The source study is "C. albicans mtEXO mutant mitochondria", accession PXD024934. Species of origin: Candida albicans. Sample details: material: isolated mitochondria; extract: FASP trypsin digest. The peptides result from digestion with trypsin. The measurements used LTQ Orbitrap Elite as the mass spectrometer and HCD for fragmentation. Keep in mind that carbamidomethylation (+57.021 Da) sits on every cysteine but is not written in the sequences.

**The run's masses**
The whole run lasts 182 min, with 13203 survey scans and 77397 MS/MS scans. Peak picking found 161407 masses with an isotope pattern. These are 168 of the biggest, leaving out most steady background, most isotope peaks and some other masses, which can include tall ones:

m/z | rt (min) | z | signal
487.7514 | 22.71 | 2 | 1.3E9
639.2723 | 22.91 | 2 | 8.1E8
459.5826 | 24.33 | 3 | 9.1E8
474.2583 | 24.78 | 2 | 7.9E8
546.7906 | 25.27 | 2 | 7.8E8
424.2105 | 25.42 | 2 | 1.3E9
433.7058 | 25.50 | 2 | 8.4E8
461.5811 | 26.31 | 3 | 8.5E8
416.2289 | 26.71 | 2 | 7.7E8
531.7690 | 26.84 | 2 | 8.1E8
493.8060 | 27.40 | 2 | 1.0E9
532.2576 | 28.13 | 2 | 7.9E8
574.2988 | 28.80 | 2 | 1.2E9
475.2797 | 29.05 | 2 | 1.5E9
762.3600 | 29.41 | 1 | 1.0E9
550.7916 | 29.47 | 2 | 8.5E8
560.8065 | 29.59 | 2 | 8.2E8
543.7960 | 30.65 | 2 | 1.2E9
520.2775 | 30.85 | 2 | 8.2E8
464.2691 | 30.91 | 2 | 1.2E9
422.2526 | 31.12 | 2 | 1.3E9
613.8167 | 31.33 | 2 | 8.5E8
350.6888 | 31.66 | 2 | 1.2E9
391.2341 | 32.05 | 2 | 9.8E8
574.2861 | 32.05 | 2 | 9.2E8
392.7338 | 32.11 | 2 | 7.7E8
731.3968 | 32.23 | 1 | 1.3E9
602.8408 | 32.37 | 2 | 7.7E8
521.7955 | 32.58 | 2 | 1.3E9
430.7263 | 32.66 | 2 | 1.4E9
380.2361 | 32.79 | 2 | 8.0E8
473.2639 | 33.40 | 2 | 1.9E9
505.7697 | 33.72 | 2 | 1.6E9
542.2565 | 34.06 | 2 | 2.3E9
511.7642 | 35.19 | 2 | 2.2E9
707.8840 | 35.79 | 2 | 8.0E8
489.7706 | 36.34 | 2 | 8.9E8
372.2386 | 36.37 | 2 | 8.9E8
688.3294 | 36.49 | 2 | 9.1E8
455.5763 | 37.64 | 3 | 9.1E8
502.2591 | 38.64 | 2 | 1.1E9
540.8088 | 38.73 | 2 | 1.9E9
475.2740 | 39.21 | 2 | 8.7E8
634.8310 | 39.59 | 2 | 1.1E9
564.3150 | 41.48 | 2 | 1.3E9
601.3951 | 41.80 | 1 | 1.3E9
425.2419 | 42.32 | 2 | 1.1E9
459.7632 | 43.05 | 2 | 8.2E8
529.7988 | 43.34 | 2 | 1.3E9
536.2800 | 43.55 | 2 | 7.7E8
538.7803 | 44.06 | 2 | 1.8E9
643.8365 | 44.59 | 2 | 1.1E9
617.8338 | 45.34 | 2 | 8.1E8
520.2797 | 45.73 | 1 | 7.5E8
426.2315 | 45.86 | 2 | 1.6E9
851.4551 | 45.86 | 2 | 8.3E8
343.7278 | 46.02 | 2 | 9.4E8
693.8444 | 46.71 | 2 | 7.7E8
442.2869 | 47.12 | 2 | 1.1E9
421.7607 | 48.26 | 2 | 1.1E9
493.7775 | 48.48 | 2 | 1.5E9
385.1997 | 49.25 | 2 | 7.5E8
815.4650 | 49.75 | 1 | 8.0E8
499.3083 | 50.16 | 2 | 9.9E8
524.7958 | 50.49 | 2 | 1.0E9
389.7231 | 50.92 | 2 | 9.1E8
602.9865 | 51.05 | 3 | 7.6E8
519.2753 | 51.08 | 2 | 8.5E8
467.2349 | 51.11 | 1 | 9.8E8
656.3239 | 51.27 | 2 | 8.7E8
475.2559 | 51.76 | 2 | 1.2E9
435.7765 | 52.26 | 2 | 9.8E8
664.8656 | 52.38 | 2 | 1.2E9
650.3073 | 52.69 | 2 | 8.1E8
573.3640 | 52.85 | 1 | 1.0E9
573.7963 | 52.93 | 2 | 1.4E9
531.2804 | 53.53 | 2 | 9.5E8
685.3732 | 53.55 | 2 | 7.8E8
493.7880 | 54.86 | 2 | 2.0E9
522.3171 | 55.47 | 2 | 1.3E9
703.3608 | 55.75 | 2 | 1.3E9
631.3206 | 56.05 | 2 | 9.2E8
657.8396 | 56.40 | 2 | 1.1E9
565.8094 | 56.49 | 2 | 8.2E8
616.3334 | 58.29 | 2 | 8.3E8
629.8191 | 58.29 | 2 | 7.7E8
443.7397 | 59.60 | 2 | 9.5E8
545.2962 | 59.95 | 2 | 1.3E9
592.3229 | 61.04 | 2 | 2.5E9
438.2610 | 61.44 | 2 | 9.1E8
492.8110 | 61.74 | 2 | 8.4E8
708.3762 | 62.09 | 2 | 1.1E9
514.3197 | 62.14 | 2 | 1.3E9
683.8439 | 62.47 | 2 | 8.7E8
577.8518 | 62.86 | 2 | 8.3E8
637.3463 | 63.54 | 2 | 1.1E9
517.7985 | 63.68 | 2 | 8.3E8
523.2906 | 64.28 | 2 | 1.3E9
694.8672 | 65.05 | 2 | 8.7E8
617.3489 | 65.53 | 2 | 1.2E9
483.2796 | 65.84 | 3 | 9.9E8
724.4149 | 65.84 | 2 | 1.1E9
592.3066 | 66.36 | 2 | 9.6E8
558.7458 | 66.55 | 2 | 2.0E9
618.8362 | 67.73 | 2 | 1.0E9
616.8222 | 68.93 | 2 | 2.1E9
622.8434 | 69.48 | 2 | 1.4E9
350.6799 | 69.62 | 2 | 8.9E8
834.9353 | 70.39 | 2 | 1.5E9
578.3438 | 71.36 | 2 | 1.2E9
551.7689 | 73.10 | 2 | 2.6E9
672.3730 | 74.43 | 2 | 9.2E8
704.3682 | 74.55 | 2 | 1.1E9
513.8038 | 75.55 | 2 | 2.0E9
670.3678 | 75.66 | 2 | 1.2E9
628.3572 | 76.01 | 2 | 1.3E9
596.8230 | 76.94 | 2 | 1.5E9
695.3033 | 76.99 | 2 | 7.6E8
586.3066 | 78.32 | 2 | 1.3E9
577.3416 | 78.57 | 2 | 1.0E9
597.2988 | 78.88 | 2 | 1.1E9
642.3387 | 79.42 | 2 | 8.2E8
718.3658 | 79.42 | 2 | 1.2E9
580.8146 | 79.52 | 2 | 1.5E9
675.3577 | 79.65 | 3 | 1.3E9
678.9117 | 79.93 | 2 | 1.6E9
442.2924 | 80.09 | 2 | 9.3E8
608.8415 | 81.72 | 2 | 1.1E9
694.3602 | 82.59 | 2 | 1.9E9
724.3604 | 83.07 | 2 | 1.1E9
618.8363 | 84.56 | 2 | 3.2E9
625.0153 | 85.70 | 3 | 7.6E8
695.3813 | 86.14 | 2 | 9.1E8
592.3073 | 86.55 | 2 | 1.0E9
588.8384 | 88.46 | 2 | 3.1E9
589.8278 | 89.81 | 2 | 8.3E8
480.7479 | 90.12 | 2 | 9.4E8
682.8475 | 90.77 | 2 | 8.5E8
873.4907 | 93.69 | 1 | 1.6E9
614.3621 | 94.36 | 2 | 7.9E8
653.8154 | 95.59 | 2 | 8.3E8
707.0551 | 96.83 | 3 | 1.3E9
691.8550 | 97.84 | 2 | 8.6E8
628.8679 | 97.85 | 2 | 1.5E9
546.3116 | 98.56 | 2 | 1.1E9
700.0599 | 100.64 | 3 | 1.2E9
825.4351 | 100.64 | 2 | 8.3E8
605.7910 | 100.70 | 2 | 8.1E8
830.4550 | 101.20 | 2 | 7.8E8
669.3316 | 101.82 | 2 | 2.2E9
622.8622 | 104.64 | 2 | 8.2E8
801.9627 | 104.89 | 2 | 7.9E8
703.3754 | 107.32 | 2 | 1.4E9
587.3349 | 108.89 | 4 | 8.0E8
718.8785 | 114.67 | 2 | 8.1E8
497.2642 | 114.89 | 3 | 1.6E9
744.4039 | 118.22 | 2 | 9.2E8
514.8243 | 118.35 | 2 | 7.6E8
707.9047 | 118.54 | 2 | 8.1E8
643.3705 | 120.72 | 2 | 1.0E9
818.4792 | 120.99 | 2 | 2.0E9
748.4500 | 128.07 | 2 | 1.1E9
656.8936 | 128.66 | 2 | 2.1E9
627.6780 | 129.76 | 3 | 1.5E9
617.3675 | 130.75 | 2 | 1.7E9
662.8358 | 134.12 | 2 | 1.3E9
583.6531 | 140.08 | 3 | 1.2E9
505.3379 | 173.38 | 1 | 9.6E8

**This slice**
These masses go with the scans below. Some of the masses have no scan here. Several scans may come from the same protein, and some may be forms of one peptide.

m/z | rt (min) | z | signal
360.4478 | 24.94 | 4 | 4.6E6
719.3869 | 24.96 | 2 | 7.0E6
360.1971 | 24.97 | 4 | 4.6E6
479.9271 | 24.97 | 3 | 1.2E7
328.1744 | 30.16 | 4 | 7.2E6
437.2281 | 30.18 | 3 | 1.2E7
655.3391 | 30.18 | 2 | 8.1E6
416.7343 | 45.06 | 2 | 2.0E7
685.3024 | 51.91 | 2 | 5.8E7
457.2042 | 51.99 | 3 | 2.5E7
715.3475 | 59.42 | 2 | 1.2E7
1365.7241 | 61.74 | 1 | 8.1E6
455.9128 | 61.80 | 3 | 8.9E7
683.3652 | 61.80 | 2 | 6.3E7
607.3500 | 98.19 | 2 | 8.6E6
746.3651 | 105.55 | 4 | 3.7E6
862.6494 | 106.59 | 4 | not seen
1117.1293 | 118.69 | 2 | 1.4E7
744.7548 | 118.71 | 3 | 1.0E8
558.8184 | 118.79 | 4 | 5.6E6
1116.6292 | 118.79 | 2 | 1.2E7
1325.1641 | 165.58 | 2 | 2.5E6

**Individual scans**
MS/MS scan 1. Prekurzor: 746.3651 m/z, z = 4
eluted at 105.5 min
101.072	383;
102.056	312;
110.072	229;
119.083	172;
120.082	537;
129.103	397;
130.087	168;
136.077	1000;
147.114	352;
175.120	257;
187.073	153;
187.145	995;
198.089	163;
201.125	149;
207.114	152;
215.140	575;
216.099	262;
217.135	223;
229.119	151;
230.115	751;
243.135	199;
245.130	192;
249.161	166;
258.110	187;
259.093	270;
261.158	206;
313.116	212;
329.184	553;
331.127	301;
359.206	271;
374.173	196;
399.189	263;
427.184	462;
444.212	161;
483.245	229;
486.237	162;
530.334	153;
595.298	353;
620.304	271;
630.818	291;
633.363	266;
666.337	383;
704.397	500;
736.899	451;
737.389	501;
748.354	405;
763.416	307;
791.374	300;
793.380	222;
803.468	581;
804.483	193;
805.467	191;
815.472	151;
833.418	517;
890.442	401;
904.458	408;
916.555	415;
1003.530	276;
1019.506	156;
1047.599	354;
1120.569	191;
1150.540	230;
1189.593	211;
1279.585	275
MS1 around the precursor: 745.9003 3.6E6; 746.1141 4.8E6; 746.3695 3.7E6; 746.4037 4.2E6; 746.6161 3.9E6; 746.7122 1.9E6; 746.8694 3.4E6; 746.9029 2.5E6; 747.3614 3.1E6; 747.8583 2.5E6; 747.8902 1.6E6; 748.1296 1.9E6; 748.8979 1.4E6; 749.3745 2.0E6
Call: none found

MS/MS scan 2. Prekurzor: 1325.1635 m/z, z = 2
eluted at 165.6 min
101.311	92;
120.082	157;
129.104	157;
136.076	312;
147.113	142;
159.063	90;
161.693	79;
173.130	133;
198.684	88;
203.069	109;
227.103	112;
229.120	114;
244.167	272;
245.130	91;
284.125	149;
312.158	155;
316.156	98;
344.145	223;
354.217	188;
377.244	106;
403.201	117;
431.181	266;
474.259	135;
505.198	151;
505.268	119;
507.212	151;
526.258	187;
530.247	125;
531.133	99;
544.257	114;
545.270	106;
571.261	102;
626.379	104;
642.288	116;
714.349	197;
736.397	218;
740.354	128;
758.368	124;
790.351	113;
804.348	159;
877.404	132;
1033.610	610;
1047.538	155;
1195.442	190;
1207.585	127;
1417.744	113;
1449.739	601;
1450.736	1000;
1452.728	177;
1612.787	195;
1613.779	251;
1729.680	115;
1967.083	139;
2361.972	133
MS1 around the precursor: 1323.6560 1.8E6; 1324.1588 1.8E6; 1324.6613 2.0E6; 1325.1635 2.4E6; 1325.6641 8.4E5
Call: VDSLDDLYLYPFASPVDYVTEPK via the M+3 peak 90%
Source protein: Proteasome assembly chaperone 2 (CAALFM_C207220WA, A0A1D8PHU2)
Assignments: immonium F (120.082), y_1-H2O (129.104), immonium Y (136.076), y_1 (147.113), y_2 (244.167), b_3-H2O (284.125), int. PVD (312.158), int. LDD (344.145), int. PFAS (403.201), int. DSLD (431.181), y_4 (474.259), int. DLYL (505.268), int. DDLY (507.212), b_5 (530.247), y_6 (736.397), b_7-H2O (740.354), b_7 (758.368), y_9 (1047.538), y_21-H2O++ (1207.585), y_13 (1449.739), y_13 isotope (1450.736), y_14 (1612.787), y_14 isotope (1613.779)

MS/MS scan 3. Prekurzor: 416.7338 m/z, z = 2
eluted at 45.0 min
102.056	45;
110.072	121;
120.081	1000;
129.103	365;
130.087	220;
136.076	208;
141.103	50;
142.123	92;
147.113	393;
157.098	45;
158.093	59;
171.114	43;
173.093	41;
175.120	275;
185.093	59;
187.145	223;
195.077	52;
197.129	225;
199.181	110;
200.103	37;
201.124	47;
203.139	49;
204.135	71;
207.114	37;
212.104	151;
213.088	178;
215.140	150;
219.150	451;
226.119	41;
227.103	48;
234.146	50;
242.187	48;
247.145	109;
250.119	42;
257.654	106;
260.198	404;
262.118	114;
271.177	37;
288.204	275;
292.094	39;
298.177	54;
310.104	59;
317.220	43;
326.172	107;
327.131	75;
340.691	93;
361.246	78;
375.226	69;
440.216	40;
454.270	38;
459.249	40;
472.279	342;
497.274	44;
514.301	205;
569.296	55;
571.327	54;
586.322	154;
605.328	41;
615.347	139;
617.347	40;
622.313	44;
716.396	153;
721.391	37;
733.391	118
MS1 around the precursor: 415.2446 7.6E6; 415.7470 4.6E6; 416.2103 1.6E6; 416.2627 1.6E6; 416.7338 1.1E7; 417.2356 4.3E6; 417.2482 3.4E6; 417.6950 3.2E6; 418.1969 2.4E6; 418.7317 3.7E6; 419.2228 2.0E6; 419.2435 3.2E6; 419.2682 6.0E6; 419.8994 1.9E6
Call: VFNPDLK 99%
Source protein: Proteasome assembly chaperone 2 (CAALFM_C207220WA, A0A1D8PHU2)
Assignments: immonium F (120.081), y_1-H2O (129.103), y_1-NH3 (130.087), y_1 (147.113), int. PD-CO (185.093), int. NP (212.104), int. PD (213.088), a_2 (219.150), y_2-H2O (242.187), b_2 (247.145), y_2 (260.198), int. FN (262.118), int. PDL (326.172), int. NPD (327.131), y_3 (375.226), int. NPDL (440.216), y_4-H2O (454.270), y_4 (472.279), y_5-NH3 (569.296), y_5 (586.322), y_6 (733.391)

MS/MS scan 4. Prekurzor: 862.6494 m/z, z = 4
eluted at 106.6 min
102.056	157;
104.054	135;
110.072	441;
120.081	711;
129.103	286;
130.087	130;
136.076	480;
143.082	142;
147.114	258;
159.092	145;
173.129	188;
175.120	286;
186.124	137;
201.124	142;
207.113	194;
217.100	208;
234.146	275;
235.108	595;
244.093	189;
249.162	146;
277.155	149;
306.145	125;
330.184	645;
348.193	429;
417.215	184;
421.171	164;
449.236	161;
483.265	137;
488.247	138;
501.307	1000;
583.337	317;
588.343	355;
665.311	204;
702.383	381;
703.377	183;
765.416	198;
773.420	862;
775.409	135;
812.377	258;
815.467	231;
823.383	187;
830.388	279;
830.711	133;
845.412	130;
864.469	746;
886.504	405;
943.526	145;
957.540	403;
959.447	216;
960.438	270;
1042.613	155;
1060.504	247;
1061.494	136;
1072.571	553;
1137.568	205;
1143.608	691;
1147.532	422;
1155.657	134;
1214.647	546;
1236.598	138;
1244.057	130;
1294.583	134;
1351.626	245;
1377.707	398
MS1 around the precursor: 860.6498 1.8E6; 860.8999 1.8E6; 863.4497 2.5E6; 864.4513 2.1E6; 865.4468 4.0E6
Call: not identified
Several fragments fit a peptide of similar m/z: FSIYAADAIANSPGLSK/2 at m/z 862.95, with y_1 (147.114), y_2 (234.146), b_2 (235.108), b_3 (348.193), y_5 (501.307), y_7 (702.383), y_8 (773.420), y_9 (886.504), y_10 (957.540), y_11 (1072.571), y_14 (1377.707)

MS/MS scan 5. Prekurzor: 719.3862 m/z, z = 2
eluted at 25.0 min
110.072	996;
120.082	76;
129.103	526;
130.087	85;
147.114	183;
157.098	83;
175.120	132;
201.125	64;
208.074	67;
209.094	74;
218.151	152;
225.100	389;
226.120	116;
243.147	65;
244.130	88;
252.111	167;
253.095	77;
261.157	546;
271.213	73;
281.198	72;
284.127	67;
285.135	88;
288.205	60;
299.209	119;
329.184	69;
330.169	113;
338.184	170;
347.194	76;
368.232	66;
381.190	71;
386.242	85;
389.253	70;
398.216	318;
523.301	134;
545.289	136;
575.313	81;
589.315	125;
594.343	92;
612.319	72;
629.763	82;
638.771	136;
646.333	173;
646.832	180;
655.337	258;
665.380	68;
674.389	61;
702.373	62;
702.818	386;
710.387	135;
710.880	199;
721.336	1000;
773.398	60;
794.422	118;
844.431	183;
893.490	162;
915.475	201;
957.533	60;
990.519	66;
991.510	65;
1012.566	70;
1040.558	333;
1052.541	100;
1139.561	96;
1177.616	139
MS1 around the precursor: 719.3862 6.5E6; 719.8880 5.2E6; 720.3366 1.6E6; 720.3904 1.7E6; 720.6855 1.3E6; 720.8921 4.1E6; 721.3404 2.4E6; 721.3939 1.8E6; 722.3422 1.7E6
Call: KGISHAAEVFHNK 99%
Source protein: Proteasome assembly chaperone 2 (CAALFM_C207220WA, A0A1D8PHU2)
Assignments: immonium H (110.072), immonium F (120.082), y_1-H2O (129.103), y_1-NH3 (130.087), y_1 (147.114), int. IS (201.125), int. SH (225.100), y_2-H2O (243.147), y_2-NH3 (244.130), int. HN (252.111), y_2 (261.157), a_3 (271.213), b_3-H2O (281.198), int. FH (285.135), b_3 (299.209), int. ISH (338.184), b_4-H2O (368.232), y_3-NH3 (381.190), b_4 (386.242), y_3 (398.216), b_5 (523.301), y_4 (545.289), b_11++ (589.315), b_6 (594.343), b_12++ (646.333), y_12-NH3++ (646.832), y_12++ (655.337), b_7 (665.380), prec-H2O++ (710.387), prec-NH3++ (710.880), y_6 (773.398), b_8 (794.422), y_7 (844.431), b_9 (893.490), y_8 (915.475), a_10 (1012.566), b_10 (1040.558), y_9 (1052.541), y_10 (1139.561), b_11 (1177.616)

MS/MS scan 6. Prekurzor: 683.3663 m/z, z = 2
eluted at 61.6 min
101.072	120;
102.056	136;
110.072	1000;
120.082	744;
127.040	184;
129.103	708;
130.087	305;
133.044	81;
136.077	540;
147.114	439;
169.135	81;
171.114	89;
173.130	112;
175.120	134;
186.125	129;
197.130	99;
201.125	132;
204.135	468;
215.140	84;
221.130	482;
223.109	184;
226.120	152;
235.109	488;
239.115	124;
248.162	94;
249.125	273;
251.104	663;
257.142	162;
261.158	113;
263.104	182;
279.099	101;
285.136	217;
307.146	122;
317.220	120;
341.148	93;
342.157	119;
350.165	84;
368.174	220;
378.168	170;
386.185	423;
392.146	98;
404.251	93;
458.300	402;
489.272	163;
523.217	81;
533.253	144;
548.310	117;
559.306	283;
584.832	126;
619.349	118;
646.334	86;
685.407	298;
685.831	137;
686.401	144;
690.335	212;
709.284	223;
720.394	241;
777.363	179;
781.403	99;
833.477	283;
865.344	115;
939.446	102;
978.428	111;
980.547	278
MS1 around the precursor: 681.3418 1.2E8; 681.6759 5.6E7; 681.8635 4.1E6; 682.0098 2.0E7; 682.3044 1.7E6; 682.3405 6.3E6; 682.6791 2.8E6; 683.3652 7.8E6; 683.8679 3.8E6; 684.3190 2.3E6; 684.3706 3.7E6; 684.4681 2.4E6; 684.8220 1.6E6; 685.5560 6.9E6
Call: FTHFLTAGSSIGK 99%
Source protein: Probable electron transfer flavoprotein subunit alpha (CAALFM_C604560WA, A0A1D8PQF9)
Assignments: immonium H (110.072), immonium F (120.082), y_1-H2O (129.103), y_1-NH3 (130.087), y_1 (147.114), int. IG (171.114), int. SI-CO (173.130), y_2-H2O (186.125), int. LT-H2O (197.130), int. SI (201.125), y_2 (204.135), int. LT (215.140), a_2 (221.130), int. TH (239.115), b_2 (249.125), int. HF-CO (257.142), int. HF (285.136), y_3 (317.220), b_3-H2O (368.174), b_3 (386.185), y_4 (404.251), b_4 (533.253), y_6 (548.310), y_11++ (559.306), y_7 (619.349), b_5 (646.334), y_8 (720.394), y_9 (833.477), y_10 (980.547)

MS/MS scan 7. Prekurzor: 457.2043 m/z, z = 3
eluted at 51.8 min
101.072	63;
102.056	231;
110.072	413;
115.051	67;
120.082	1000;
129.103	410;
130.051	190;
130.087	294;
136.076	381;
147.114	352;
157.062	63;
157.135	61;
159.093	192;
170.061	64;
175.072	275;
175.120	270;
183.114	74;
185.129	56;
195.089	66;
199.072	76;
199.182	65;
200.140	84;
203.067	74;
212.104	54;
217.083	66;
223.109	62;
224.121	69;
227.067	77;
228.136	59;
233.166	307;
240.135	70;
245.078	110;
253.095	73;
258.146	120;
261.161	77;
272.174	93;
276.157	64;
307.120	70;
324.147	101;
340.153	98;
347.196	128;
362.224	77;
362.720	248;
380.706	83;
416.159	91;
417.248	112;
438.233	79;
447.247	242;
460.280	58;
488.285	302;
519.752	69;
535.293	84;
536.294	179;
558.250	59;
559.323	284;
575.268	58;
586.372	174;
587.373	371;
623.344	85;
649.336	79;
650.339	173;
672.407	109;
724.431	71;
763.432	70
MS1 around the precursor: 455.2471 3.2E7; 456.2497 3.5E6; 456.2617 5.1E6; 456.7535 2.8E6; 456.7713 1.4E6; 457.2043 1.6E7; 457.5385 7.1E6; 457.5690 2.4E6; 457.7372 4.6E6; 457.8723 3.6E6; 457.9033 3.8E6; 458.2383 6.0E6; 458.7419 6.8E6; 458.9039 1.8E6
Call: DSEYDHYLAEK 99%
Source protein: Probable electron transfer flavoprotein subunit alpha (CAALFM_C604560WA, A0A1D8PQF9)
Assignments: immonium E (102.056), immonium H (110.072), y_1-H2O (129.103), y_1-NH3 (130.087), immonium Y (136.076), y_1 (147.114), a_2 (175.072), b_2 (203.067), y_2-H2O (258.146), y_2 (276.157), y_3 (347.196), y_6++ (380.706), int. YDH (416.159), y_4 (460.280), y_8++ (519.752), y_9-H2O++ (575.268), y_5 (623.344)

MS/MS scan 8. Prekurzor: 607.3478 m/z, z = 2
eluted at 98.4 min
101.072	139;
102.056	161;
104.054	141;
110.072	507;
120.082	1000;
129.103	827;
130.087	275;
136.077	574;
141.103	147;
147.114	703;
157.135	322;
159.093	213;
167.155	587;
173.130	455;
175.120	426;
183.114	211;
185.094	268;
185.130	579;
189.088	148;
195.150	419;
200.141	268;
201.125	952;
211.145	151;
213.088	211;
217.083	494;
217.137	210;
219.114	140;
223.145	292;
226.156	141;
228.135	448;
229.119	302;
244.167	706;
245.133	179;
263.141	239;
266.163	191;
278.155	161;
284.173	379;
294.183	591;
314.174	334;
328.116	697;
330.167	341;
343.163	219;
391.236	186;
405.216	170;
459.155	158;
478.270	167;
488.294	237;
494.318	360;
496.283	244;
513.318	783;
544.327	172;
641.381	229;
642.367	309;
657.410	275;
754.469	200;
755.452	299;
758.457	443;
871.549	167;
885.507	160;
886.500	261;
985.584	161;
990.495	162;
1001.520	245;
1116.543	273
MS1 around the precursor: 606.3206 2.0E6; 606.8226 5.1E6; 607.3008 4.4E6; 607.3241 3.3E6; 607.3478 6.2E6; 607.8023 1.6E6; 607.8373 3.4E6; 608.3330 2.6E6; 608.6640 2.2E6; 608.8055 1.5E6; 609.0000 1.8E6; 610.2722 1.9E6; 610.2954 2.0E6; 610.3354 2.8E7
Call: DLNLTLIQQR 90%
Source protein: Proteasome assembly chaperone 2 (CAALFM_C207220WA, A0A1D8PHU2)
Assignments: immonium Q (101.072), y_1 (175.120), a_2 (201.125), b_2 (229.119), b_3 (343.163), y_4 (544.327), y_5 (657.410), y_6 (758.457), y_7 (871.549), y_8 (985.584)
Further peaks fit a co-eluting peptide: TDLMLFPIHK/2 at m/z 607.83, with y_1 (147.114), b_2 (217.083), y_2 (284.173), b_3 (330.167), y_5 (641.381), y_6 (754.469), y_7 (885.507)

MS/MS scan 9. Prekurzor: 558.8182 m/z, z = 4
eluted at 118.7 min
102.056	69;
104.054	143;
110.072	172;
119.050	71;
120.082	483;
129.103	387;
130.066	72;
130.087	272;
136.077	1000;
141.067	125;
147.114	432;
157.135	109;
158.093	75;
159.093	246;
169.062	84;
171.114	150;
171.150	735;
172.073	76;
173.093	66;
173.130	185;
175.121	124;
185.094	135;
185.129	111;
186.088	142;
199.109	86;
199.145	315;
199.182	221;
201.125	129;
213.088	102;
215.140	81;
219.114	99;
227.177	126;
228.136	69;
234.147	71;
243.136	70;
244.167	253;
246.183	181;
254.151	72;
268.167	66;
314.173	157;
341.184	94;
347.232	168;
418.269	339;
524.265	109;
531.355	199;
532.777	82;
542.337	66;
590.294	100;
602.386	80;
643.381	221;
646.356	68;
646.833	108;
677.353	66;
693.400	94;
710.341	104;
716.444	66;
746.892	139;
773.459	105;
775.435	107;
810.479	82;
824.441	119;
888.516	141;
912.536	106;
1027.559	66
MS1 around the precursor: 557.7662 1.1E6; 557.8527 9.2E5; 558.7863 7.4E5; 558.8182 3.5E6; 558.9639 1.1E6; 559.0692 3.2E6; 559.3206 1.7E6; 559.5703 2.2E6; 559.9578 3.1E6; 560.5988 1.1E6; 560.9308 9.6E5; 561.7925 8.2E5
Call: VVDPTTFVRPIYAGNALATVK 99%
Source protein: Probable electron transfer flavoprotein subunit alpha (CAALFM_C604560WA, A0A1D8PQF9)
Assignments: immonium F (120.082), y_1-H2O (129.103), y_1-NH3 (130.087), immonium Y (136.077), y_1 (147.114), int. AL-CO (157.135), int. NA-CO (158.093), int. PT-CO (171.114), a_2 (171.150), int. GN (172.073), int. AT (173.093), int. DP-CO (185.094), int. AL (185.129), int. NA (186.088), int. PT (199.109), b_2 (199.145), y_4-NH3++ (201.125), int. DP (213.088), y_2 (246.183), b_3 (314.173), y_3 (347.232), y_4 (418.269), y_5 (531.355), y_6 (602.386), y_8 (773.459), y_15++ (810.479)

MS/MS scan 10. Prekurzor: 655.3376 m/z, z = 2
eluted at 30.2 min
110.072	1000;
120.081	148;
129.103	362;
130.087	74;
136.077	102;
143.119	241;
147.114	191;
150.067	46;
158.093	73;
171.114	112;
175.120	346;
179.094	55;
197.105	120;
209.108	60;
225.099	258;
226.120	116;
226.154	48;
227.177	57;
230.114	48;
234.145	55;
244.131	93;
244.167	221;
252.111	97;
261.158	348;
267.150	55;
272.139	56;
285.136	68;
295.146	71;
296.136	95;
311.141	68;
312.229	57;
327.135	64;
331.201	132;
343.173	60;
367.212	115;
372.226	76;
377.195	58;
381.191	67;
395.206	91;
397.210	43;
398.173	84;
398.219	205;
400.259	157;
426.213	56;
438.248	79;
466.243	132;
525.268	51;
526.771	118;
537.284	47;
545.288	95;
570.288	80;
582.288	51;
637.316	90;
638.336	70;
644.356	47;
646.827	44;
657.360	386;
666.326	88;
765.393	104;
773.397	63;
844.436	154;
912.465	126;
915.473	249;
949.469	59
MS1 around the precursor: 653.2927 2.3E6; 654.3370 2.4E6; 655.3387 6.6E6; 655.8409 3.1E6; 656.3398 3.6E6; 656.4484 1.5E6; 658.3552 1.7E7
Against scan 5, the neutral mass is about 128.10 Da lighter. The peaks in common include that scan's y_1, y_2, y_3, y_4, y_6, y_7 and y_8. Moved by the same mass: scan 5's b_3 to 171.114 (b_2 here), b_5 to 395.206 (b_4 here), b_6 to 466.243 (b_5 here), b_7 to 537.284 (b_6 here), b_8 to 666.326 (b_7 here).
Call: GISHAAEVFHNK 99%
Source protein: Proteasome assembly chaperone 2 (CAALFM_C207220WA, A0A1D8PHU2)
Assignments: immonium H (110.072), immonium F (120.081), y_1-H2O (129.103), y_1-NH3 (130.087), a_2 (143.119), y_1 (147.114), b_2 (171.114), int. SH-CO (197.105), int. SH (225.099), y_2-NH3 (244.131), int. HN (252.111), y_2 (261.158), int. FH (285.136), int. SHA (296.136), a_4 (367.212), b_4-H2O (377.195), y_3-NH3 (381.191), b_4 (395.206), y_3 (398.219), a_5 (438.248), b_5 (466.243), b_10++ (525.268), y_9++ (526.771), b_6 (537.284), y_4 (545.288), y_10++ (570.288), b_11++ (582.288), y_5 (644.356), prec-NH3++ (646.827), b_7 (666.326), b_8 (765.393), y_6 (773.397), y_7 (844.436), b_9 (912.465), y_8 (915.473)

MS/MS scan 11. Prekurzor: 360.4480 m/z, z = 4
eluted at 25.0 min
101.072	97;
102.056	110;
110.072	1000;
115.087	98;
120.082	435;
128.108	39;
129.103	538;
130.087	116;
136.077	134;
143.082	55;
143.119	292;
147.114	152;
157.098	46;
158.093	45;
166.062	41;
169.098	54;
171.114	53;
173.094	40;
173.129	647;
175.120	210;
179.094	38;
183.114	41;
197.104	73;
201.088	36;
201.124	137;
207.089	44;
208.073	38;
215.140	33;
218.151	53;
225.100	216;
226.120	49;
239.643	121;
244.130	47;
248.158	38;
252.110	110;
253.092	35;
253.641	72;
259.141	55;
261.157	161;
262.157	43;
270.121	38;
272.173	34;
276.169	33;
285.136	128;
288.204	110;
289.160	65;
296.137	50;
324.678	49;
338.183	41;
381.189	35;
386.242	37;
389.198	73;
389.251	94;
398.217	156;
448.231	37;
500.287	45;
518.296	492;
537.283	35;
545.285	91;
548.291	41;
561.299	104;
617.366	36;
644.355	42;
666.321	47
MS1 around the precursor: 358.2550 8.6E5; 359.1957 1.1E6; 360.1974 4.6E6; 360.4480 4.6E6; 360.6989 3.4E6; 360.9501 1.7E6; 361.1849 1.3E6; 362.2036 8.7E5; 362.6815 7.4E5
Call: KGISHAAEVFHNK via the M+1 peak 99%
Source protein: Proteasome assembly chaperone 2 (CAALFM_C207220WA, A0A1D8PHU2)
Assignments: immonium E (102.056), immonium H (110.072), immonium F (120.082), y_1-H2O (129.103), y_1-NH3 (130.087), y_1 (147.114), b_2-NH3 (169.098), y_2-NH3 (244.130), b_5-NH3++ (253.641), y_2 (261.157), b_5++ (262.157), b_6-NH3++ (289.160), int. SHA (296.137), b_7-NH3++ (324.678), int. ISH (338.183), y_3-NH3 (381.189), b_4 (386.242), b_8-NH3++ (389.198), y_3 (398.217), y_4 (545.285), y_5 (644.355)

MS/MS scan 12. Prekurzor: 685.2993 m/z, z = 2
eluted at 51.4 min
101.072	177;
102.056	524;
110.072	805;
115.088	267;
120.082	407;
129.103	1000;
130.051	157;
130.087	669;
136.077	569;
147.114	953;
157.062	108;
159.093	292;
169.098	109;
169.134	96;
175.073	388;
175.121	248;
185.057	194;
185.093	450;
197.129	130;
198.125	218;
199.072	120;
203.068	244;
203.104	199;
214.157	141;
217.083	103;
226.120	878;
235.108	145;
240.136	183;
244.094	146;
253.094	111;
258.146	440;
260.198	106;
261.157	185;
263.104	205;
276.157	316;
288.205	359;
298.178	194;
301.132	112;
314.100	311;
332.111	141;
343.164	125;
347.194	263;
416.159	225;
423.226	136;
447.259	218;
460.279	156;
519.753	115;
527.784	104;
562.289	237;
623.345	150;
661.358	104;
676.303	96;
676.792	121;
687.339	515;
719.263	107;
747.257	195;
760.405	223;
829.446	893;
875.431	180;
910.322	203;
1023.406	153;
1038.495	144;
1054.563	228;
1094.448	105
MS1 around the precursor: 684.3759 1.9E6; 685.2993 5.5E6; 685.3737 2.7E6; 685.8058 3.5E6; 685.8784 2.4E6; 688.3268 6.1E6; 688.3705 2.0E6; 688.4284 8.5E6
Same neutral mass as scan 7, at another charge and at about the same time. The peaks in common include that scan's b_2, y_1, y_2, y_3, y_4, y_5 and y_8++.
Call: DSEYDHYLAEK 99%
Source protein: Probable electron transfer flavoprotein subunit alpha (CAALFM_C604560WA, A0A1D8PQF9)
Assignments: immonium E (102.056), immonium H (110.072), y_1-H2O (129.103), y_1-NH3 (130.087), immonium Y (136.077), y_1 (147.114), a_2 (175.073), b_2-H2O (185.057), int. SE-H2O (199.072), b_2 (203.068), int. SE (217.083), int. DH (253.094), y_2-H2O (258.146), y_2 (276.157), int. HY (301.132), b_3-H2O (314.100), b_3 (332.111), y_3 (347.194), int. YDH (416.159), y_4 (460.279), y_8++ (519.753), y_5 (623.345), prec-H2O++ (676.303), prec-NH3++ (676.792), a_6 (719.263), b_6 (747.257), y_6 (760.405), y_7 (875.431), b_7 (910.322), b_8 (1023.406), y_8 (1038.495), b_9 (1094.448)

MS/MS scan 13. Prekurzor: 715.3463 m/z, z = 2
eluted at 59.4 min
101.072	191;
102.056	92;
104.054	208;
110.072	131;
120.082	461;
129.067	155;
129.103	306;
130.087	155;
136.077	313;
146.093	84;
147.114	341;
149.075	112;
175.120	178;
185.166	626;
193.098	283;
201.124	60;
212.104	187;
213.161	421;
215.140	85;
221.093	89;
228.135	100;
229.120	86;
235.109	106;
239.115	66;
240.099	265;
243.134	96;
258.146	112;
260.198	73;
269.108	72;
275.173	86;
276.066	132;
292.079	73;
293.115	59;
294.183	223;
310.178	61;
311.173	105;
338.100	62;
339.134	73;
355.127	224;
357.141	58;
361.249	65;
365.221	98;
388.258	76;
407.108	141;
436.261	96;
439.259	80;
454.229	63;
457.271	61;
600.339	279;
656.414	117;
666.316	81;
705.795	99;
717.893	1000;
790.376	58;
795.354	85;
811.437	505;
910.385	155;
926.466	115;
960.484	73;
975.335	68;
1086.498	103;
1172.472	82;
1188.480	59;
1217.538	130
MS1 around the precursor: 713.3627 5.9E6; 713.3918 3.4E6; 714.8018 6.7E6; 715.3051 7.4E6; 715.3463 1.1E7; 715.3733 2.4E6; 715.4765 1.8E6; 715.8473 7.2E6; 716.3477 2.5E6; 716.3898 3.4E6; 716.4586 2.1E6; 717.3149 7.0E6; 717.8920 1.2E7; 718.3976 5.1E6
Call: LVMCDPNPDLQK 99%
Source protein: mitogen-activated protein kinase kinase (MKK2, A0A1D8PHG7)
Assignments: immonium Q (101.072), immonium M (104.054), y_1-H2O (129.103), y_1-NH3 (130.087), y_1 (147.114), a_2 (185.166), b_2 (213.161), y_2-NH3 (258.146), y_2 (275.173), y_3 (388.258), int. MCD (407.108), int. PDLQ (454.229), y_5 (600.339), y_7 (811.437), b_8-NH3 (910.385), y_8 (926.466), y_9 (1086.498), y_10 (1217.538)
Further peaks fit a co-eluting peptide: QQDFDEDDAAFK/2 at m/z 714.80, with y_2 (294.183), y_3 (365.221), y_4 (436.261), y_6 (666.316), y_7 (795.354)

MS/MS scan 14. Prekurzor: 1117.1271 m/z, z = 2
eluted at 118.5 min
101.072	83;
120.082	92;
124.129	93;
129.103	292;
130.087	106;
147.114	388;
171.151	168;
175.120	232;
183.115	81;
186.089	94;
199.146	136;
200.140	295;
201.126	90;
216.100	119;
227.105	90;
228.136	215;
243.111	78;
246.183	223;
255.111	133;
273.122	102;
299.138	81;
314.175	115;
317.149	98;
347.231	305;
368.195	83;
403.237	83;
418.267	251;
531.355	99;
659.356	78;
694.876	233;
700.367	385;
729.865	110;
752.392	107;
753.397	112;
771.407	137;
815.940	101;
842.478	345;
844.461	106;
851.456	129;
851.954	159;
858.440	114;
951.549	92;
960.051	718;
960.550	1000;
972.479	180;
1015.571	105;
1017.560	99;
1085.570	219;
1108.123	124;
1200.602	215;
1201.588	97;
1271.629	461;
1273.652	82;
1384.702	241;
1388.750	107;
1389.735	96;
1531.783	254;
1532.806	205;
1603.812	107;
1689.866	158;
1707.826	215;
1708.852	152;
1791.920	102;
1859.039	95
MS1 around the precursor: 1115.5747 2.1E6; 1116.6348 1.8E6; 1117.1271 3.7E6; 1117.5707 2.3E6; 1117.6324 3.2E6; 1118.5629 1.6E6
Call: VVDPTTFVRPIYAGNALATVK via the M+1 peak 99%
Source protein: Probable electron transfer flavoprotein subunit alpha (CAALFM_C604560WA, A0A1D8PQF9)
Assignments: immonium F (120.082), y_1-H2O (129.103), y_1-NH3 (130.087), y_1 (147.114), a_2 (171.151), b_2 (199.146), int. AGN (243.111), y_2 (246.183), b_3 (314.175), y_3 (347.231), y_4 (418.267), y_5 (531.355), b_12++ (694.876), b_15++ (815.940), b_16++ (851.456), b_16++ isotope (851.954), y_18-NH3++ (951.549), y_18++ (960.051), y_18++ isotope (960.550), b_9 (1015.571), y_19++ (1017.560), prec-NH3++ (1108.123), b_12 (1388.750)

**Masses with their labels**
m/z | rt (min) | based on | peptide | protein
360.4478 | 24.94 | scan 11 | KGISHAAEVFHNK via the M+1 peak | Proteasome assembly chaperone 2 (A0A1D8PHU2)
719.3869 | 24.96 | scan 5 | KGISHAAEVFHNK | Proteasome assembly chaperone 2 (A0A1D8PHU2)
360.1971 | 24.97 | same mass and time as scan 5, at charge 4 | KGISHAAEVFHNK | Proteasome assembly chaperone 2 (A0A1D8PHU2)
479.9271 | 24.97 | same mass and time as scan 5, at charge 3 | KGISHAAEVFHNK | Proteasome assembly chaperone 2 (A0A1D8PHU2)
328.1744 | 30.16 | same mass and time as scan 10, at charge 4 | GISHAAEVFHNK | Proteasome assembly chaperone 2 (A0A1D8PHU2)
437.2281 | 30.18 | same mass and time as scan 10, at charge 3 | GISHAAEVFHNK | Proteasome assembly chaperone 2 (A0A1D8PHU2)
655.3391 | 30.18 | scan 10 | GISHAAEVFHNK | Proteasome assembly chaperone 2 (A0A1D8PHU2)
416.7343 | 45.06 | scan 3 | VFNPDLK | Proteasome assembly chaperone 2 (A0A1D8PHU2)
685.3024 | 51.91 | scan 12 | DSEYDHYLAEK | Probable electron transfer flavoprotein subunit alpha (A0A1D8PQF9)
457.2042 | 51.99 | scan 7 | DSEYDHYLAEK | Probable electron transfer flavoprotein subunit alpha (A0A1D8PQF9)
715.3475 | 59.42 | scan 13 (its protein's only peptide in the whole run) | LVMCDPNPDLQK | MKK2 (rests on one peptide)
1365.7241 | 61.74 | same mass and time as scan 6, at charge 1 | FTHFLTAGSSIGK | Probable electron transfer flavoprotein subunit alpha (A0A1D8PQF9)
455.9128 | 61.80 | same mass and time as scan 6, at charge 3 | FTHFLTAGSSIGK | Probable electron transfer flavoprotein subunit alpha (A0A1D8PQF9)
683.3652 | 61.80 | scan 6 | FTHFLTAGSSIGK | Probable electron transfer flavoprotein subunit alpha (A0A1D8PQF9)
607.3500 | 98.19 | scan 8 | DLNLTLIQQR | Proteasome assembly chaperone 2 (A0A1D8PHU2)
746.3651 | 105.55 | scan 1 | unknown | -
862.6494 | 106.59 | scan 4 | unknown | -
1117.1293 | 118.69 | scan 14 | VVDPTTFVRPIYAGNALATVK via the M+1 peak | Probable electron transfer flavoprotein subunit alpha (A0A1D8PQF9)
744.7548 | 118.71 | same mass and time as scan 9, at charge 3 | VVDPTTFVRPIYAGNALATVK | Probable electron transfer flavoprotein subunit alpha (A0A1D8PQF9)
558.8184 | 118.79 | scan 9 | VVDPTTFVRPIYAGNALATVK | Probable electron transfer flavoprotein subunit alpha (A0A1D8PQF9)
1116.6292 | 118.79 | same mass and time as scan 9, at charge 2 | VVDPTTFVRPIYAGNALATVK | Probable electron transfer flavoprotein subunit alpha (A0A1D8PQF9)
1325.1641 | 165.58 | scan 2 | VDSLDDLYLYPFASPVDYVTEPK via the M+3 peak | Proteasome assembly chaperone 2 (A0A1D8PHU2)

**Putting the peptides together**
- Scans 2, 3, 5, 8, 10 and 11: 5 peptides of Proteasome assembly chaperone 2 (CAALFM_C207220WA, A0A1D8PHU2). These scans cover residues 12-18 and 49-94 of its 264 residues.
- Scans 6, 7, 9, 12 and 14: 3 peptides of Probable electron transfer flavoprotein subunit alpha (CAALFM_C604560WA, A0A1D8PQF9). These scans cover residues 78-88, 102-114 and 135-155 of its 329 residues.